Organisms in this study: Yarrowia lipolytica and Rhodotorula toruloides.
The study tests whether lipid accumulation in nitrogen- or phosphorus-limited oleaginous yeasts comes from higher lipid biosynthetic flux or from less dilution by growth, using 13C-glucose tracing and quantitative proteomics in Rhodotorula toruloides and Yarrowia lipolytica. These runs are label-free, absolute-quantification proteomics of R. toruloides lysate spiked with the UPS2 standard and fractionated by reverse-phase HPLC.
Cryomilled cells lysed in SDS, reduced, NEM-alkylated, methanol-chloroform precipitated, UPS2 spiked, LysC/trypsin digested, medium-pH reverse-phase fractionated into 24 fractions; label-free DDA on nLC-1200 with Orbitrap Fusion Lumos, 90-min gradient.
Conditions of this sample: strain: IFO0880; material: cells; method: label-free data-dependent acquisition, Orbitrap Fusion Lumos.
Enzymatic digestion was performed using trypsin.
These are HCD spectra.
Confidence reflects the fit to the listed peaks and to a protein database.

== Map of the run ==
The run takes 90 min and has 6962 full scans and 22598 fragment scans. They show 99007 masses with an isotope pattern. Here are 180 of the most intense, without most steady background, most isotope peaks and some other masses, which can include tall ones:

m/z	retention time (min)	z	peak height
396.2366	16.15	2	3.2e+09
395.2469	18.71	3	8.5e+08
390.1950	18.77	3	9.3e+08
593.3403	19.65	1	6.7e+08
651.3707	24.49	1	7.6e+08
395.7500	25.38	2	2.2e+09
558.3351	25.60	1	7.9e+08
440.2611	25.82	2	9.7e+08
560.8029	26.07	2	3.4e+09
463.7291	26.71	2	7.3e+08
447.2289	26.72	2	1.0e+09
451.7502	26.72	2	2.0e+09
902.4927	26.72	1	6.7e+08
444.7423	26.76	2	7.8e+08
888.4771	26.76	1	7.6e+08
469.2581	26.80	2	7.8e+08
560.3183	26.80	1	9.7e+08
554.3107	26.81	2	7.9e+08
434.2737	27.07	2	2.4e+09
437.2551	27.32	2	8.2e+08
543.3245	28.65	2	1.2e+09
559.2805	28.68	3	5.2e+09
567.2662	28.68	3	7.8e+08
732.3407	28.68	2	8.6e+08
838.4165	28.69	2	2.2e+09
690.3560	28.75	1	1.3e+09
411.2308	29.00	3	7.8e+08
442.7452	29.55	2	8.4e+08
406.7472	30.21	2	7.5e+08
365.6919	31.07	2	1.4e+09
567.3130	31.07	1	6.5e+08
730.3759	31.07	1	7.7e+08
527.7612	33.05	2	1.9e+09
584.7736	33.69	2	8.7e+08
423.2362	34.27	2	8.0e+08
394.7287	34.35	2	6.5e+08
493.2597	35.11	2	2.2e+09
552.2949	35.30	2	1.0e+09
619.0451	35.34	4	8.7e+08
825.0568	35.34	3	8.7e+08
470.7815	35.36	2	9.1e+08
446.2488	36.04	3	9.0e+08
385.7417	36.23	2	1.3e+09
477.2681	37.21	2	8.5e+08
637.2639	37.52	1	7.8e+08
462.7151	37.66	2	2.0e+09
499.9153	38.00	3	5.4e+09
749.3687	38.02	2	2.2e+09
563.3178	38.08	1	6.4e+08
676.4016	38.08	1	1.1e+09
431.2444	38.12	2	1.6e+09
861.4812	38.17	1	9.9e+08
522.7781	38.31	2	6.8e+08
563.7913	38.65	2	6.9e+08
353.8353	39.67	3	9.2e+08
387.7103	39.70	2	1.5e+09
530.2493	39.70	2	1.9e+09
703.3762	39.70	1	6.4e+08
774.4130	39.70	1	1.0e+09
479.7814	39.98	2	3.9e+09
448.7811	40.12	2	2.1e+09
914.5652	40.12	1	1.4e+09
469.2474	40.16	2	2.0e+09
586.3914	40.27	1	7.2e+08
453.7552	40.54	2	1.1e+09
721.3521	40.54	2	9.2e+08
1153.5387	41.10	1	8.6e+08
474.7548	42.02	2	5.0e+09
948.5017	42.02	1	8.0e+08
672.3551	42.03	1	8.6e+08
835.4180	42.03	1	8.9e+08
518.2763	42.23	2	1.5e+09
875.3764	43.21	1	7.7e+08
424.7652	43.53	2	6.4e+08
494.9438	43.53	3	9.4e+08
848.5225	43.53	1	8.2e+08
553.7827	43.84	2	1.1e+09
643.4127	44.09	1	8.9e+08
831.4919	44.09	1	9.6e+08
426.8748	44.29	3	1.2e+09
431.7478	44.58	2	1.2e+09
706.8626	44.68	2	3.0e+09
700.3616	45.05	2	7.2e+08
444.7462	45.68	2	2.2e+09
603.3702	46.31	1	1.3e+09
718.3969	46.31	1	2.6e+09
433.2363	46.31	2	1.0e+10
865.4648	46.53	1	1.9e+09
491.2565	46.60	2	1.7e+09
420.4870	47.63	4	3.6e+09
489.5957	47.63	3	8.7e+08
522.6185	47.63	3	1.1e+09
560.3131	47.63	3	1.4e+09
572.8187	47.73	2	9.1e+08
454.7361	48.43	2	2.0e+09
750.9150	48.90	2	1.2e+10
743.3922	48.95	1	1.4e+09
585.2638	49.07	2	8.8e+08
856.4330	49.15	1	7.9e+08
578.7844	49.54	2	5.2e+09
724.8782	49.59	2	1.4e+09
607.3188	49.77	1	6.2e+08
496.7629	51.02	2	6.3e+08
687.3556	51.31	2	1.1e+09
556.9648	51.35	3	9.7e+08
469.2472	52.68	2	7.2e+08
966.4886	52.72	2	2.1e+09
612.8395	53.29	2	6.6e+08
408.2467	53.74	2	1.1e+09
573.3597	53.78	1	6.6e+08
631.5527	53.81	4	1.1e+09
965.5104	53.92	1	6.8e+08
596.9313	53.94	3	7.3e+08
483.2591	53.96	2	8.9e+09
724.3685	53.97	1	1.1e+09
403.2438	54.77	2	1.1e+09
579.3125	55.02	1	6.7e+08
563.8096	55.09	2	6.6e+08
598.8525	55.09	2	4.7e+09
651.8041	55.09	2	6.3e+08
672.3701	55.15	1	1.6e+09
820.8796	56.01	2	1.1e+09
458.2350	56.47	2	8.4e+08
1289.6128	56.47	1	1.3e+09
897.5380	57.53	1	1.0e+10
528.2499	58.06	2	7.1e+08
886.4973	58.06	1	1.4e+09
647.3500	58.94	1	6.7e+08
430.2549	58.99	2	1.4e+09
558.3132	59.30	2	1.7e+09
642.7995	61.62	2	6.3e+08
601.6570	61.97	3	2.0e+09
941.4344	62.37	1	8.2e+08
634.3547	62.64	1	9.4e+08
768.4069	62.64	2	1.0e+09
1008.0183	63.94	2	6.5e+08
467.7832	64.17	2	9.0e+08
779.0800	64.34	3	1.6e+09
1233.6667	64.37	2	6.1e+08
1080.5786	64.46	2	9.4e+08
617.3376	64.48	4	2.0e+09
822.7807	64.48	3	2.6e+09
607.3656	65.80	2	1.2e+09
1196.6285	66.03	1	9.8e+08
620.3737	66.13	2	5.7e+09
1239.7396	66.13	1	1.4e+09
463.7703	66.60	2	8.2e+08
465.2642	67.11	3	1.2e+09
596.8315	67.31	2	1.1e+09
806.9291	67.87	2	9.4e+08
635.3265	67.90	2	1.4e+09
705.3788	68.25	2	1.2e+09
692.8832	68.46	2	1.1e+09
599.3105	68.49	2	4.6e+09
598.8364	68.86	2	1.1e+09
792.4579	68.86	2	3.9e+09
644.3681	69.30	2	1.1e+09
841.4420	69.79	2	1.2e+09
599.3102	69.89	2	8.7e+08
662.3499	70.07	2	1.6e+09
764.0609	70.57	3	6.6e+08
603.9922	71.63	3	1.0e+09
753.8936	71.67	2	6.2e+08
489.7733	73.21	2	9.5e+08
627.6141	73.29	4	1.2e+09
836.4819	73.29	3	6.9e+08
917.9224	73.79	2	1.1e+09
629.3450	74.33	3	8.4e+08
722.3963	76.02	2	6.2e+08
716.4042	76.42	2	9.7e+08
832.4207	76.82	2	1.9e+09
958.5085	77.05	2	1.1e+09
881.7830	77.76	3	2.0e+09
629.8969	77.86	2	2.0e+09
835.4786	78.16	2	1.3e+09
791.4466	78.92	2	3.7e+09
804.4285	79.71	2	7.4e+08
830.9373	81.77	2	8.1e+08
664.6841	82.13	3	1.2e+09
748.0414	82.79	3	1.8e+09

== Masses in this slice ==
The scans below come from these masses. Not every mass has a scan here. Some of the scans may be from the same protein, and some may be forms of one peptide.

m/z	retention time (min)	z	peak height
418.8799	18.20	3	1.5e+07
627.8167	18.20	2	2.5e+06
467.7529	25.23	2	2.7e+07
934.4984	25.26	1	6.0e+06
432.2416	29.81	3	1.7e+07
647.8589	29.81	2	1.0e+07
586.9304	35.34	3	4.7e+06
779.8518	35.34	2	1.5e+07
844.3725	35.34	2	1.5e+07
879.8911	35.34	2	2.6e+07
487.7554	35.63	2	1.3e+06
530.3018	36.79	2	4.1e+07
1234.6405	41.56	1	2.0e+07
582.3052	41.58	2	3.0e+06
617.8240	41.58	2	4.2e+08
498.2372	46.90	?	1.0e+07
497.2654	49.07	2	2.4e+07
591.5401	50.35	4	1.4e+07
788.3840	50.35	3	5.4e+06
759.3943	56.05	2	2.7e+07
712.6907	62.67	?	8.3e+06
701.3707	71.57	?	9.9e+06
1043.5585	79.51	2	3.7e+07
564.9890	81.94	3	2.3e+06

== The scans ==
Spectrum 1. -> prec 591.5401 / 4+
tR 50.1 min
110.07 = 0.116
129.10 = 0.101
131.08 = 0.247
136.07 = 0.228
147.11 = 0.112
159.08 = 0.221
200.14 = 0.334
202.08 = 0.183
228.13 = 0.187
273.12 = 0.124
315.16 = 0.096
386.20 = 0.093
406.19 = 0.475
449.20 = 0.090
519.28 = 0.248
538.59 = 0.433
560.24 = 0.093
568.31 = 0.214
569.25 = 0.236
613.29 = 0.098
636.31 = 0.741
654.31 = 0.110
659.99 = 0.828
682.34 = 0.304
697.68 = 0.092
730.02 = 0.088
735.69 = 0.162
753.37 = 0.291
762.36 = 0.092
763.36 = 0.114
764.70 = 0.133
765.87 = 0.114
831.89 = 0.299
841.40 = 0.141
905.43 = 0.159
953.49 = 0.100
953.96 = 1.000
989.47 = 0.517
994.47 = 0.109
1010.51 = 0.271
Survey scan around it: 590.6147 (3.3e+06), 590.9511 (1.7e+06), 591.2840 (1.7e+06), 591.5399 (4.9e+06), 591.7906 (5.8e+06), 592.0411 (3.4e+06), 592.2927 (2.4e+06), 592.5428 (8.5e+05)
Assignments:
  147.11 y1
  406.19 y4
  519.28 y5
  682.34 y6
  753.37 y7
  953.49 y9
  1010.51 y10
  763.36 y14 2+
  831.89 y15 2+
  905.43 y16 2+
  953.96 y17 2+
  636.31 y17 3+
  989.47 y18 2+
  659.99 y18 3+
  697.68 y19 3+
  735.69 y20 3+
  764.70 y21 3+
  159.08 b2
  273.12 b3
  386.20 b4
  613.29 b11 2+
  841.40 b16 2+
  129.10 y1-H2O
  131.08 a2
  200.14 internal-NI-CO
  202.08 internal-SN
  228.13 internal-NI
  315.16 internal-SNI
  110.07 immonium H
  136.07 immonium Y
Possible identities:
- ASNIAPFHYSHQGSLAYIGSDK, 0.99
From: NADH:ubiquinone reductase (non-electrogenic) (RHTO0S_03e08020g, A0A061AL67)

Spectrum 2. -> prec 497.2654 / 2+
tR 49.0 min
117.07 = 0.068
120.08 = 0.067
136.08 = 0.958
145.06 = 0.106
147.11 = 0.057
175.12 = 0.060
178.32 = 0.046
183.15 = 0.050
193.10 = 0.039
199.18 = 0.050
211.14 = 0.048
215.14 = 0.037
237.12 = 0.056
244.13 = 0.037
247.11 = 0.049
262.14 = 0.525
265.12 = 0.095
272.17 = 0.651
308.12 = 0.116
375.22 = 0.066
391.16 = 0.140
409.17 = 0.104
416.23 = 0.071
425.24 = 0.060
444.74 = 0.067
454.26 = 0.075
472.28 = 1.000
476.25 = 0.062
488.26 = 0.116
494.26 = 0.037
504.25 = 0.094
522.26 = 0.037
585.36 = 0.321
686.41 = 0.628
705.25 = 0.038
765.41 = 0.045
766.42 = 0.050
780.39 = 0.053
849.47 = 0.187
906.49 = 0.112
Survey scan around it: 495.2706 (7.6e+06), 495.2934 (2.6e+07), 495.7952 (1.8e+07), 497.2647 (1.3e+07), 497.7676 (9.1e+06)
Assignments:
  147.11 y1
  262.14 y2
  375.22 y3
  472.28 y4
  585.36 y5
  686.41 y6
  849.47 y7
  425.24 y7 2+
  906.49 y8
  145.06 b2
  308.12 b3
  409.17 b4
  522.26 b5
  244.13 y2-H2O
  454.26 y4-H2O
  416.23 y7-H2O 2+
  444.74 y8-H2O 2+
  391.16 b4-H2O
  504.25 b5-H2O
  117.07 a2
  494.26 a5
  488.26 parent-H2O 2+
  183.15 internal-LP-CO
  211.14 internal-LP
  215.14 internal-TL
  237.12 internal-YT-CO
  247.11 internal-YT-H2O
  265.12 internal-YT
  136.08 immonium Y
Possible identities:
- SGYTLPIN(deam)K, 0.99
From: RHTO0S09e01420g1_1 (RHTO0S_09e01420g, A0A061B336)

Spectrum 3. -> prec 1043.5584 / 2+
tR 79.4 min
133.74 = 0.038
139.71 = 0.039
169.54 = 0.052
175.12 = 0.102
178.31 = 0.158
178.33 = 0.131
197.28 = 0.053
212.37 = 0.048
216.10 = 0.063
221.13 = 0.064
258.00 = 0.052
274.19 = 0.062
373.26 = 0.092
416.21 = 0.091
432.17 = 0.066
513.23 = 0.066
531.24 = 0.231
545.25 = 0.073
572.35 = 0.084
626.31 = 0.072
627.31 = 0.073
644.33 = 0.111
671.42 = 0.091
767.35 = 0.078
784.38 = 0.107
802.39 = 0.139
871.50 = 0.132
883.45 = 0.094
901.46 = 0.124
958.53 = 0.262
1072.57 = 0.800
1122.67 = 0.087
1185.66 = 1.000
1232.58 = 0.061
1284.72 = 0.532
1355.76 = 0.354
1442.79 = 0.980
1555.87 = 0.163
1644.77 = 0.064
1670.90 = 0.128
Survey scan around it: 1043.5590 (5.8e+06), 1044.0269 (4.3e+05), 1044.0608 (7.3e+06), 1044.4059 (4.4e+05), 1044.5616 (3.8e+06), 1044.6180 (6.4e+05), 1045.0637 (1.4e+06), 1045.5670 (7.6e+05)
Assignments:
  175.12 y1
  274.19 y2
  373.26 y3
  572.35 y5
  671.42 y6
  871.50 y8
  958.53 y9
  1072.57 y10
  1185.66 y11
  1284.72 y12
  1355.76 y13
  1442.79 y14
  1555.87 y15
  1670.90 y16
  416.21 b4
  531.24 b5
  644.33 b6
  802.39 b8
  901.46 b9
  513.23 b5-H2O
  626.31 b6-H2O
  784.38 b8-H2O
  883.45 b9-H2O
  216.10 internal-TN
  432.17 internal-TNTD
Possible identities:
- VTNTDISAVINSAEVQAVVR, 0.99
From: RHTO0S09e01420g1_1 (RHTO0S_09e01420g, A0A061B336)

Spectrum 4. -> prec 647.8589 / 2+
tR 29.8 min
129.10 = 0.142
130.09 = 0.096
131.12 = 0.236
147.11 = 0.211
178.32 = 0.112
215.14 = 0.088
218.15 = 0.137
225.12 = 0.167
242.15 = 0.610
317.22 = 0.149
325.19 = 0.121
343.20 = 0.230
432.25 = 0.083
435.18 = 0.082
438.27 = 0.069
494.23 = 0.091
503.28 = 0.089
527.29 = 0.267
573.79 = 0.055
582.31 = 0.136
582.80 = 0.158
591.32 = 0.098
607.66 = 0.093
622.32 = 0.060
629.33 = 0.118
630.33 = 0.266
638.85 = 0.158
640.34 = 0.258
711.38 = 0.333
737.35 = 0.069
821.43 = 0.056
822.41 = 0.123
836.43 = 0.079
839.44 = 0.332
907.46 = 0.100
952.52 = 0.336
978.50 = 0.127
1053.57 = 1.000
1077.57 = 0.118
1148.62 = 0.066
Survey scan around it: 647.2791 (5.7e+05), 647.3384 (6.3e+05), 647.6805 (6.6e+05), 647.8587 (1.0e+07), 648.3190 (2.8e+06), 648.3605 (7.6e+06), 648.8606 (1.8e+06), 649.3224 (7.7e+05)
Assignments:
  147.11 y1
  218.15 y2
  317.22 y3
  432.25 y4
  503.28 y5
  640.34 y6
  711.38 y7
  839.44 y8
  952.52 y9
  1053.57 y10
  527.29 y10 2+
  591.32 y11 2+
  242.15 b2
  343.20 b3
  978.50 b9
  1077.57 b10
  129.10 y1-H2O
  130.09 y1-NH3
  622.32 y6-H2O
  821.43 y8-H2O
  822.41 y8-NH3
  582.31 y11-H2O 2+
  582.80 y11-NH3 2+
  225.12 b2-NH3
  325.19 b3-H2O
  438.27 b4-H2O
  638.85 parent-H2O 2+
  215.14 internal-TL
Possible identities:
- LQTLQAHADVAK, 0.99
From: RHTO0S09e01420g1_1 (RHTO0S_09e01420g, A0A061B336)

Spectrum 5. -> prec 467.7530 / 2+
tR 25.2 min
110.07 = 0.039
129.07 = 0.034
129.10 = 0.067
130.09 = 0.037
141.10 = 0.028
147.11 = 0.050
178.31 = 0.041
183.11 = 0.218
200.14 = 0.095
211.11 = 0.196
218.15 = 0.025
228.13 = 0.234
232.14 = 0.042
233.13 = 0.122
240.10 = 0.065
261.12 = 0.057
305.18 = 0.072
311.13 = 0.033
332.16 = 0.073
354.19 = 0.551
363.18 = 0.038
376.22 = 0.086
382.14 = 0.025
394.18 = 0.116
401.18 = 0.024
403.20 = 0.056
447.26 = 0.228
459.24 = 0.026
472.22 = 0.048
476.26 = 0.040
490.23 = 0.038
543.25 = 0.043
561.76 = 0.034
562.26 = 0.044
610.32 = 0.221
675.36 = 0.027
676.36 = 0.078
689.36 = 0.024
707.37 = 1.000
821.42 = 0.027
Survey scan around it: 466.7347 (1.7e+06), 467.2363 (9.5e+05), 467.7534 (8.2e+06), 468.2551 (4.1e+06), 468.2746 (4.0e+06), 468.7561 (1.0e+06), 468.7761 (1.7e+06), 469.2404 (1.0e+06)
Assignments:
  147.11 y1
  218.15 y2
  305.18 y3
  376.22 y4
  447.26 y5
  610.32 y6
  707.37 y7
  354.19 y7 2+
  821.42 y8
  228.13 b2
  129.10 y1-H2O
  130.09 y1-NH3
  689.36 y7-H2O
  211.11 b2-NH3
  200.14 a2
  459.24 parent-NH3 2+
  233.13 internal-PY-CO
  261.12 internal-PY
  332.16 internal-PYA
  403.20 internal-PYAA
  490.23 internal-PYAAS
Possible identities:
- LNPYAASAK, 0.99
From: RHTO0S09e01420g1_1 (RHTO0S_09e01420g, A0A061B336)

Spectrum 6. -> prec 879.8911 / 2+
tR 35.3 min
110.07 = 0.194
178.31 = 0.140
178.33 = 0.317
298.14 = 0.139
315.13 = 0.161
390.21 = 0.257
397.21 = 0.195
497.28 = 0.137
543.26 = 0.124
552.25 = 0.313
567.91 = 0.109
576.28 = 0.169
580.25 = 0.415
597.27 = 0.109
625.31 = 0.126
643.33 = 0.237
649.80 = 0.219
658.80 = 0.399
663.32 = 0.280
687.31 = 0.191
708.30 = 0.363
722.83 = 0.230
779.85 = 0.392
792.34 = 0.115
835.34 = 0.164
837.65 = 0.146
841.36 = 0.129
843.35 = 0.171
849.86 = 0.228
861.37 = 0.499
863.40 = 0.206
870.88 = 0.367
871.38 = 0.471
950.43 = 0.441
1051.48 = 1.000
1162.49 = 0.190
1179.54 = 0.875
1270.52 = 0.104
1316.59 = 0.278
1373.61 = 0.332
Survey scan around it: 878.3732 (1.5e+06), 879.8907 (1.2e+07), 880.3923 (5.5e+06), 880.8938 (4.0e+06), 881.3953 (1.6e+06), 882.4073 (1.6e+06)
Assignments:
  390.21 y4
  663.32 y6
  863.40 y8
  950.43 y9
  1051.48 y10
  1179.54 y11
  1316.59 y12
  658.80 y12 2+
  1373.61 y13
  687.31 y13 2+
  722.83 y14 2+
  779.85 y15 2+
  315.13 b3
  580.25 b6
  708.30 b7
  649.80 y12-H2O 2+
  552.25 a6
  870.88 parent-H2O 2+
  871.38 parent-NH3 2+
  110.07 immonium H
Possible identities:
- AENAGHQTSAESWGTGR, 0.99
From: RHTO0S09e01420g1_1 (RHTO0S_09e01420g, A0A061B336)

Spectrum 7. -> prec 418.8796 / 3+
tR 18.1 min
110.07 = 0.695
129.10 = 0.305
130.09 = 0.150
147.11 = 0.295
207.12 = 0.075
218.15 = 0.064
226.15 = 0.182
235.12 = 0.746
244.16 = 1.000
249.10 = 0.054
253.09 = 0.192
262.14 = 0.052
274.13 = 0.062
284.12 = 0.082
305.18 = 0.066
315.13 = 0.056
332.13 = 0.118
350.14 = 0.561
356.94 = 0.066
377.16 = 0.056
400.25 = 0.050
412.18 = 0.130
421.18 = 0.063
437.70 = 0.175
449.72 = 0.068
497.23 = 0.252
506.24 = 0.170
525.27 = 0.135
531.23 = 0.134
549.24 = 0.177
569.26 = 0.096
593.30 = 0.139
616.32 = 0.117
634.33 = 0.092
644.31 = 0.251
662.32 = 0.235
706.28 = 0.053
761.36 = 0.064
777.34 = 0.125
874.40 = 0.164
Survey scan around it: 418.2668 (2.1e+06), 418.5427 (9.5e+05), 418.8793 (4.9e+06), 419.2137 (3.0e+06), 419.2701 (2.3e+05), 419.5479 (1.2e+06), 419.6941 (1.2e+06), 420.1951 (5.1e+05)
Assignments:
  147.11 y1
  244.16 y2
  593.30 y5
  235.12 b2
  421.18 b4
  549.24 b5
  662.32 b6
  506.24 b9 2+
  129.10 y1-H2O
  130.09 y1-NH3
  226.15 y2-H2O
  274.13 b3-H2O
  531.23 b5-H2O
  644.31 b6-H2O
  497.23 b9-H2O 2+
  207.12 a2
  634.33 a6
  253.09 internal-HD
  284.12 internal-PGE
  315.13 internal-GEQ
  350.14 internal-PHD
  412.18 internal-PGEQ
  525.27 internal-PGEQL
  110.07 immonium H
Possible identities:
- HPGEQLPHDPK, 0.99
From: NADH:ubiquinone reductase (non-electrogenic) (RHTO0S_03e08020g, A0A061AL67)

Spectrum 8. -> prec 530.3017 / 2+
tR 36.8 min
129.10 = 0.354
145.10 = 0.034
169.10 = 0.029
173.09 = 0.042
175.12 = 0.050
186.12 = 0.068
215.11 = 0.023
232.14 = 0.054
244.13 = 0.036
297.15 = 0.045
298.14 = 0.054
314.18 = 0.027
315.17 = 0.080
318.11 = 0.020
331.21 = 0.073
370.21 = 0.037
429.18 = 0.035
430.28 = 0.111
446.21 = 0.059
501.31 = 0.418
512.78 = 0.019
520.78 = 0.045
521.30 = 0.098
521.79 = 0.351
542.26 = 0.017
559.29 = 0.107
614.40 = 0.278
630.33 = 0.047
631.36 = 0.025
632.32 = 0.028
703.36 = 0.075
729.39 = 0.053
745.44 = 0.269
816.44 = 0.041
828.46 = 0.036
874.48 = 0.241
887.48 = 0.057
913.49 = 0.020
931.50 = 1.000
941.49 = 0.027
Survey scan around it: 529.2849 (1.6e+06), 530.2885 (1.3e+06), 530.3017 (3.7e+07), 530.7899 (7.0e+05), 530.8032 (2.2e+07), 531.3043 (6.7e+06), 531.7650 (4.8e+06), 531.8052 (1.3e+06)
Assignments:
  175.12 y1
  232.14 y2
  331.21 y3
  430.28 y4
  501.31 y5
  614.40 y6
  745.44 y7
  874.48 y8
  931.50 y9
  186.12 b2
  315.17 b3
  446.21 b4
  559.29 b5
  729.39 b7
  828.46 b8
  215.11 y2-NH3
  314.18 y3-NH3
  913.49 y9-H2O
  169.10 b2-NH3
  297.15 b3-H2O
  298.14 b3-NH3
  429.18 b4-NH3
  542.26 b5-NH3
  521.30 parent-H2O 2+
  521.79 parent-NH3 2+
  318.11 internal-GEM
Possible identities:
- KGEMIAVVGR, 0.99
From: BY PROTMAP: gi|472586765|gb|EMS24284.1| ABC metal ion transporter, putative [Rhodosporidium toruloides NP11] gi|647398178|emb|CDR41822.1| RHTO0S06e06766g1_1 [Rhodosporidium toruloides] (FGENESH: predicted gene_3.451, A0A0K3C8S5)

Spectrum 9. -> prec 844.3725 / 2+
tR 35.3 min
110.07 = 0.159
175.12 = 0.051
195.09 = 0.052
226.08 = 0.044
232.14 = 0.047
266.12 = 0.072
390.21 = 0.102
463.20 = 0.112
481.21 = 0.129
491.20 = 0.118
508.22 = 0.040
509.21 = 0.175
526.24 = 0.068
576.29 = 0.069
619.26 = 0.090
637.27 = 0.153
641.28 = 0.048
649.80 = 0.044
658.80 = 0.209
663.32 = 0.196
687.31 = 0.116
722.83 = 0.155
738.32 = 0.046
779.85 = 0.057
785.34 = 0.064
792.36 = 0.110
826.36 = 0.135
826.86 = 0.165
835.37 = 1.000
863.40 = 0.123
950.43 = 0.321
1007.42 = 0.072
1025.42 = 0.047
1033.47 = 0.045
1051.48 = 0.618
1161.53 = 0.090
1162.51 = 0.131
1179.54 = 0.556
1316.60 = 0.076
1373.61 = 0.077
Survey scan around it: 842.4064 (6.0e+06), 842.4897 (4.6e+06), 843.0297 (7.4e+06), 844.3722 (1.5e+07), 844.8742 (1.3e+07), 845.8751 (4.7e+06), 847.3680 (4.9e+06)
Relative to scan 6, the neutral mass is about 71.04 Da lighter. The two peak together, so the shorter may have broken off the longer in the ion source. Recurring here: scan 6's y10, y11, y12, y12 2+, y13, y13 2+, y14 2+ and y15 2+. Moved by the same mass: that scan's b6 to 509.21 (b5 here), b7 to 637.27 (b6 here).
Assignments:
  175.12 y1
  232.14 y2
  390.21 y4
  576.29 y5
  663.32 y6
  792.36 y7
  863.40 y8
  950.43 y9
  1051.48 y10
  1179.54 y11
  1316.60 y12
  658.80 y12 2+
  1373.61 y13
  687.31 y13 2+
  722.83 y14 2+
  779.85 y15 2+
  509.21 b5
  637.27 b6
  738.32 b7
  1025.42 b10
  1033.47 y10-H2O
  1161.53 y11-H2O
  1162.51 y11-NH3
  649.80 y12-H2O 2+
  226.08 b2-H2O
  491.20 b5-H2O
  619.26 b6-H2O
  1007.42 b10-H2O
  481.21 a5
  835.37 parent-H2O 2+
  195.09 internal-GH
  266.12 internal-HQ
  110.07 immonium H
Possible identities:
- ENAGHQTSAESWGTGR, 0.99
From: RHTO0S09e01420g1_1 (RHTO0S_09e01420g, A0A061B336)

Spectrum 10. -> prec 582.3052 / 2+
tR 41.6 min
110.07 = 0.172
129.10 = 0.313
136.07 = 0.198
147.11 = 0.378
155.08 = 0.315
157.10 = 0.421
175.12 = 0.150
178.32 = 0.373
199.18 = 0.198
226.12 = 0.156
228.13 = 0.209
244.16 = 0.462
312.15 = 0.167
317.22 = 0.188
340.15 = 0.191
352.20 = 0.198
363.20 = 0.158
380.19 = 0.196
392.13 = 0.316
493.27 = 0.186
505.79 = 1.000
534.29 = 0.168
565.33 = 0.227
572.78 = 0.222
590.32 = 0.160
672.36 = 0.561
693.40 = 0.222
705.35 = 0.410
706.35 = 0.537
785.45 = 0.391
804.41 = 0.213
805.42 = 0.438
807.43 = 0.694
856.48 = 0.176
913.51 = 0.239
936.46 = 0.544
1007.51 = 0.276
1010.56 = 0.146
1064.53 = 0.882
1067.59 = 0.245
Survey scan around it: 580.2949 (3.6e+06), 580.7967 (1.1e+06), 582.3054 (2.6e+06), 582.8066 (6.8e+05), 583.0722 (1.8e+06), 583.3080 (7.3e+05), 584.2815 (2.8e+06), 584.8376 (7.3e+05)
Assignments:
  147.11 y1
  317.22 y3
  565.33 y5
  693.40 y6
  807.43 y7
  936.46 y8
  1007.51 y9
  1064.53 y10
  157.10 b2
  228.13 b3
  129.10 a2
Possible identities:
- VGAENQTFGIK, 0.99
From: NADH:ubiquinone reductase (non-electrogenic) (RHTO0S_03e08020g, A0A061AL67)

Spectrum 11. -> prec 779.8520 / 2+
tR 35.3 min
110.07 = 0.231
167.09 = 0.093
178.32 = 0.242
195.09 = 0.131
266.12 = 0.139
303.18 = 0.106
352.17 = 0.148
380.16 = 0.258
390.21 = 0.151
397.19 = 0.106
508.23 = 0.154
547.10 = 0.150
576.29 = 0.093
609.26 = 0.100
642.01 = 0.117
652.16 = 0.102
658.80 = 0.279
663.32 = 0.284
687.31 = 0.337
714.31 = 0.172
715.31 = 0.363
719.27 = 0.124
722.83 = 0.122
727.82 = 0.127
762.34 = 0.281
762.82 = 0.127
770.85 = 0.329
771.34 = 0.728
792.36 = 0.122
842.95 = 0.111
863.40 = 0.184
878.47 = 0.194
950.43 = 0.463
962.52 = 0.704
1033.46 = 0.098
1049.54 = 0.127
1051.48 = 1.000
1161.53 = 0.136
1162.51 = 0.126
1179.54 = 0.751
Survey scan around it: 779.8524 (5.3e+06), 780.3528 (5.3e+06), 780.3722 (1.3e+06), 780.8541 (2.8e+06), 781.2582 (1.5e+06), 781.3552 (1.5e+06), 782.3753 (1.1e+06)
Compared with scan 9, the neutral mass is about 129.04 Da lighter. The two peak together, so the shorter may have broken off the longer in the ion source. The peaks in common include scan 9's y7, y8, y9, y10, y11, y12 2+, y13 2+ and y14 2+. Shifted by that mass: scan 9's b5 to 380.16 (b4 here), b6 to 508.23 (b5 here), b7 to 609.26 (b6 here).
Assignments:
  390.21 y4
  576.29 y5
  663.32 y6
  792.36 y7
  863.40 y8
  950.43 y9
  1051.48 y10
  1179.54 y11
  658.80 y12 2+
  687.31 y13 2+
  722.83 y14 2+
  380.16 b4
  508.23 b5
  609.26 b6
  1033.46 y10-H2O
  1161.53 y11-H2O
  1162.51 y11-NH3
  352.17 a4
  770.85 parent-H2O 2+
  771.34 parent-NH3 2+
  167.09 internal-GH-CO
  195.09 internal-GH
  266.12 internal-HQ
  110.07 immonium H
Possible identities:
- NAGHQTSAESWGTGR, 0.99
From: RHTO0S09e01420g1_1 (RHTO0S_09e01420g, A0A061B336)

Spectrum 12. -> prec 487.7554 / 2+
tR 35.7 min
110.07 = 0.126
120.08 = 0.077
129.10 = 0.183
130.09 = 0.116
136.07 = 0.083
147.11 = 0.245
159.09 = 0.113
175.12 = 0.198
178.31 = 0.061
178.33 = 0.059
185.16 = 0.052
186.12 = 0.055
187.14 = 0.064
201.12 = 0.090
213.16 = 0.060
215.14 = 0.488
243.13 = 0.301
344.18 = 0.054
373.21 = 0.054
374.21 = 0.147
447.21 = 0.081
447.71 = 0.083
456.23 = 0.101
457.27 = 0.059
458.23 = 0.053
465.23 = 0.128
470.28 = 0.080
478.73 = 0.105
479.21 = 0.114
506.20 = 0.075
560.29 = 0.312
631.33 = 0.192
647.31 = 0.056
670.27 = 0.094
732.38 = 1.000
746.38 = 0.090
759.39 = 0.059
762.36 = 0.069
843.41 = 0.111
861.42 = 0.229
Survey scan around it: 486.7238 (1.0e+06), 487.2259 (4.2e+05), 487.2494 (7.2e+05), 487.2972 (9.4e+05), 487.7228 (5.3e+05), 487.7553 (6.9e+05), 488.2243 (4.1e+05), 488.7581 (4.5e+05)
Assignments:
  175.12 y1
  374.21 y3
  560.29 y4
  631.33 y5
  732.38 y6
  861.42 y7
  243.13 b2
  344.18 b3
  843.41 y7-H2O
  215.14 a2
  159.09 immonium W
Possible identities:
- LETAWQAR, 0.99
From: BY PROTMAP: gi|472586765|gb|EMS24284.1| ABC metal ion transporter, putative [Rhodosporidium toruloides NP11] gi|647398178|emb|CDR41822.1| RHTO0S06e06766g1_1 [Rhodosporidium toruloides] (FGENESH: predicted gene_3.451, A0A0K3C8S5)

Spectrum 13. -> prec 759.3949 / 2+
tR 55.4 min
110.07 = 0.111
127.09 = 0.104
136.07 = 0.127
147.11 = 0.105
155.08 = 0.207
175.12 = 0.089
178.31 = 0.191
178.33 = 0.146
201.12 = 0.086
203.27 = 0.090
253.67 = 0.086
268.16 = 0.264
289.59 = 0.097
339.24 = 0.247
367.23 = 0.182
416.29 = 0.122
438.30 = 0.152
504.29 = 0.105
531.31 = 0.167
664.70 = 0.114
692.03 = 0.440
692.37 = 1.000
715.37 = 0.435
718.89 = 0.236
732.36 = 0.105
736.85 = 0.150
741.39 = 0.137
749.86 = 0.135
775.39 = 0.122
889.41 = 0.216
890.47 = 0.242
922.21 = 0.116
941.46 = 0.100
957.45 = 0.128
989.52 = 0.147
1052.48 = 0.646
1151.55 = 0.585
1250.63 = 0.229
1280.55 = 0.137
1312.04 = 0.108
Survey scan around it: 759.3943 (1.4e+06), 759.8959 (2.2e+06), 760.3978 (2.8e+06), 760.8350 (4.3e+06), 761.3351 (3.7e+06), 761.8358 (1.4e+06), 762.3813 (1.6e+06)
Assignments:
  147.11 y1
  416.29 y4
  531.31 y5
  775.39 y7
  889.41 y8
  1052.48 y9
  1151.55 y10
  1250.63 y11
  155.08 b2
  268.16 b3
  367.23 b4
  127.09 a2
  339.24 a4
  136.07 immonium Y
Possible identities:
- GPLVVYNEDN(deam)GIVK, 0.98
From: RHTO0S09e01420g1_1 (RHTO0S_09e01420g, A0A061B336)

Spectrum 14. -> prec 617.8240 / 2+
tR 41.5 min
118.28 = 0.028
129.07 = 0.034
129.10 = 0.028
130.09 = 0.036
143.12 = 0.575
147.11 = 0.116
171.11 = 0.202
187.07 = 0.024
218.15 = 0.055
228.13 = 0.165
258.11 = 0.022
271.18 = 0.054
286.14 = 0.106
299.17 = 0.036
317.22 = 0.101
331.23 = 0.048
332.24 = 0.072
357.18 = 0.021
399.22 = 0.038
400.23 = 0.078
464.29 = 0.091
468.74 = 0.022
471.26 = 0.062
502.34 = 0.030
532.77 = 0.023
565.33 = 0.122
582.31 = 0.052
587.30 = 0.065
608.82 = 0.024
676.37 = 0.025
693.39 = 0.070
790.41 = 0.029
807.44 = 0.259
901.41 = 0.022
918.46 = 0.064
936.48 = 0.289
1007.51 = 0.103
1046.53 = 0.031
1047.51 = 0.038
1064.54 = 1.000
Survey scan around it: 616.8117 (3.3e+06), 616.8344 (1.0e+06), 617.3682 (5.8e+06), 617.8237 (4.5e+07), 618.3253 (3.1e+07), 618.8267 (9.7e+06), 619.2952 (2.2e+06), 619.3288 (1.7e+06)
Relative to scan 10, the neutral mass is about 71.04 Da heavier. The two peak together, so the shorter may have broken off the longer in the ion source. Recurring here: scan 10's y1, y3, y5, y6, y7, y8, y9 and y10. Moved by the same mass: scan 10's b2 to 228.13 (b3 here), b3 to 299.17 (b4 here).
Assignments:
  147.11 y1
  317.22 y3
  464.29 y4
  565.33 y5
  693.39 y6
  807.44 y7
  936.48 y8
  468.74 y8 2+
  1007.51 y9
  1064.54 y10
  532.77 y10 2+
  582.31 y11 2+
  171.11 b2
  228.13 b3
  299.17 b4
  129.10 y1-H2O
  130.09 y1-NH3
  676.37 y6-NH3
  790.41 y7-NH3
  1046.53 y10-H2O
  1047.51 y10-NH3
  901.41 b9-NH3
  143.12 a2
  271.18 a4
  608.82 parent-H2O 2+
  129.07 internal-GA
  258.11 internal-GAE
  357.18 internal-VGAE
Possible identities:
- AVGAENQTFGIK, 0.99
From: NADH:ubiquinone reductase (non-electrogenic) (RHTO0S_03e08020g, A0A061AL67)

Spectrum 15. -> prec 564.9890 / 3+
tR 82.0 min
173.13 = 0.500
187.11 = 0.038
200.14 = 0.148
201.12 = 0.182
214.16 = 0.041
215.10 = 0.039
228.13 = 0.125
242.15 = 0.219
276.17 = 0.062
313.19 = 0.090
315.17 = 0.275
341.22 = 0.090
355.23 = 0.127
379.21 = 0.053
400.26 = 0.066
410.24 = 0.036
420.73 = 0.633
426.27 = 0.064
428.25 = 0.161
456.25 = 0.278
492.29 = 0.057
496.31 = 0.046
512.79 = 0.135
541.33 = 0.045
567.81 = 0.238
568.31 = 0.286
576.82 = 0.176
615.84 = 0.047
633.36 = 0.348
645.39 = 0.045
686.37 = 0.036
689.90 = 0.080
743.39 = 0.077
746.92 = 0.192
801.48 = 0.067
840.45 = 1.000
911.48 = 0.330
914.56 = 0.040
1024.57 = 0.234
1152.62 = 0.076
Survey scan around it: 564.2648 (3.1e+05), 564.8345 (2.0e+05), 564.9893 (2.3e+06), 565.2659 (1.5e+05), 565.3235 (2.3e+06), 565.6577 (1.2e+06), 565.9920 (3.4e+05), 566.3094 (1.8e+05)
Assignments:
  379.21 y3
  492.29 y4
  686.37 y6
  743.39 y7
  840.45 y8
  420.73 y8 2+
  911.48 y9
  456.25 y9 2+
  1024.57 y10
  512.79 y10 2+
  1152.62 y11
  576.82 y11 2+
  633.36 y12 2+
  689.90 y13 2+
  746.92 y14 2+
  201.12 b2
  315.17 b3
  428.25 b4
  541.33 b5
  568.31 y11-NH3 2+
  410.24 b4-H2O
  173.13 a2
  400.26 a4
  200.14 internal-LN-CO
  214.16 internal-LQ-CO
  228.13 internal-LN
  242.15 internal-LQ
  313.19 internal-QLA
  341.22 internal-LNL
  355.23 internal-LLQ
  426.27 internal-LQLA
Possible identities:
- SLNLLQLAPGGHLGRF, 0.99
From: RHTO0S09e01420g1_1 (RHTO0S_09e01420g, A0A061B336)

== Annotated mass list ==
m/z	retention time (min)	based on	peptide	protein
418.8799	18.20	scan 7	HPGEQLPHDPK	NADH:ubiquinone reductase (non-electrogenic) (A0A061AL67)
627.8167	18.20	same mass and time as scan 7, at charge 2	HPGEQLPHDPK	NADH:ubiquinone reductase (non-electrogenic) (A0A061AL67)
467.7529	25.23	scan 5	LNPYAASAK	RHTO0S09e01420g1_1 (A0A061B336)
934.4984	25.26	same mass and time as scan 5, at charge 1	LNPYAASAK	RHTO0S09e01420g1_1 (A0A061B336)
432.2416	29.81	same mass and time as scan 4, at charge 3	LQTLQAHADVAK	RHTO0S09e01420g1_1 (A0A061B336)
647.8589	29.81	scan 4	LQTLQAHADVAK	RHTO0S09e01420g1_1 (A0A061B336)
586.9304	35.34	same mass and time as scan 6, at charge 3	AENAGHQTSAESWGTGR	RHTO0S09e01420g1_1 (A0A061B336)
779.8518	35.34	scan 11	NAGHQTSAESWGTGR	RHTO0S09e01420g1_1 (A0A061B336)
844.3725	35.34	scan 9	ENAGHQTSAESWGTGR	RHTO0S09e01420g1_1 (A0A061B336)
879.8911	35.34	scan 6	AENAGHQTSAESWGTGR	RHTO0S09e01420g1_1 (A0A061B336)
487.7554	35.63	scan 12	LETAWQAR	BY PROTMAP: gi|472586765|gb|EMS24284.1| ABC metal ion transporter, putative [Rhodosporidium toruloides NP11] gi|647398178|emb|CDR41822.1| RHTO0S06e06766g1_1 [Rhodosporidium toruloides] (A0A0K3C8S5)
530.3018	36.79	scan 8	KGEMIAVVGR	BY PROTMAP: gi|472586765|gb|EMS24284.1| ABC metal ion transporter, putative [Rhodosporidium toruloides NP11] gi|647398178|emb|CDR41822.1| RHTO0S06e06766g1_1 [Rhodosporidium toruloides] (A0A0K3C8S5)
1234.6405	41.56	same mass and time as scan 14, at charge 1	AVGAENQTFGIK	NADH:ubiquinone reductase (non-electrogenic) (A0A061AL67)
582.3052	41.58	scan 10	VGAENQTFGIK	NADH:ubiquinone reductase (non-electrogenic) (A0A061AL67)
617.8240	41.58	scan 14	AVGAENQTFGIK	NADH:ubiquinone reductase (non-electrogenic) (A0A061AL67)
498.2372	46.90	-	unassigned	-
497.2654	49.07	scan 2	SGYTLPIN(deam)K	RHTO0S09e01420g1_1 (A0A061B336)
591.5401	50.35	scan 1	ASNIAPFHYSHQGSLAYIGSDK	NADH:ubiquinone reductase (non-electrogenic) (A0A061AL67)
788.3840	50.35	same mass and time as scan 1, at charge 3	ASNIAPFHYSHQGSLAYIGSDK	NADH:ubiquinone reductase (non-electrogenic) (A0A061AL67)
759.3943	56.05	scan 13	GPLVVYNEDN(deam)GIVK	RHTO0S09e01420g1_1 (A0A061B336)
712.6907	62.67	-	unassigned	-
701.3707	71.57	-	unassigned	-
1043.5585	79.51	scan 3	VTNTDISAVINSAEVQAVVR	RHTO0S09e01420g1_1 (A0A061B336)
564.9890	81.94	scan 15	SLNLLQLAPGGHLGRF	RHTO0S09e01420g1_1 (A0A061B336)

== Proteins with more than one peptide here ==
- Scans 1, 7, 10 and 14: 4 peptides of NADH:ubiquinone reductase (non-electrogenic) (RHTO0S_03e08020g, A0A061AL67). These scans cover residues 133-143, 255-266 and 519-540 of its 597 residues.
- Scans 2, 3, 4, 5, 6, 9, 11, 13 and 15: 9 peptides of RHTO0S09e01420g1_1 (RHTO0S_09e01420g, A0A061B336). These scans cover residues 53-69, 169-180, 204-217, 232-247, 273-301 and 328-336 of its 373 residues.
- Scans 8 and 12: 2 peptides of BY PROTMAP: gi|472586765|gb|EMS24284.1| ABC metal ion transporter, putative [Rhodosporidium toruloides NP11] gi|647398178|emb|CDR41822.1| RHTO0S06e06766g1_1 [Rhodosporidium toruloides] (FGENESH: predicted gene_3.451, A0A0K3C8S5). These scans cover residues 295-302 and 718-727 of its 1611 residues.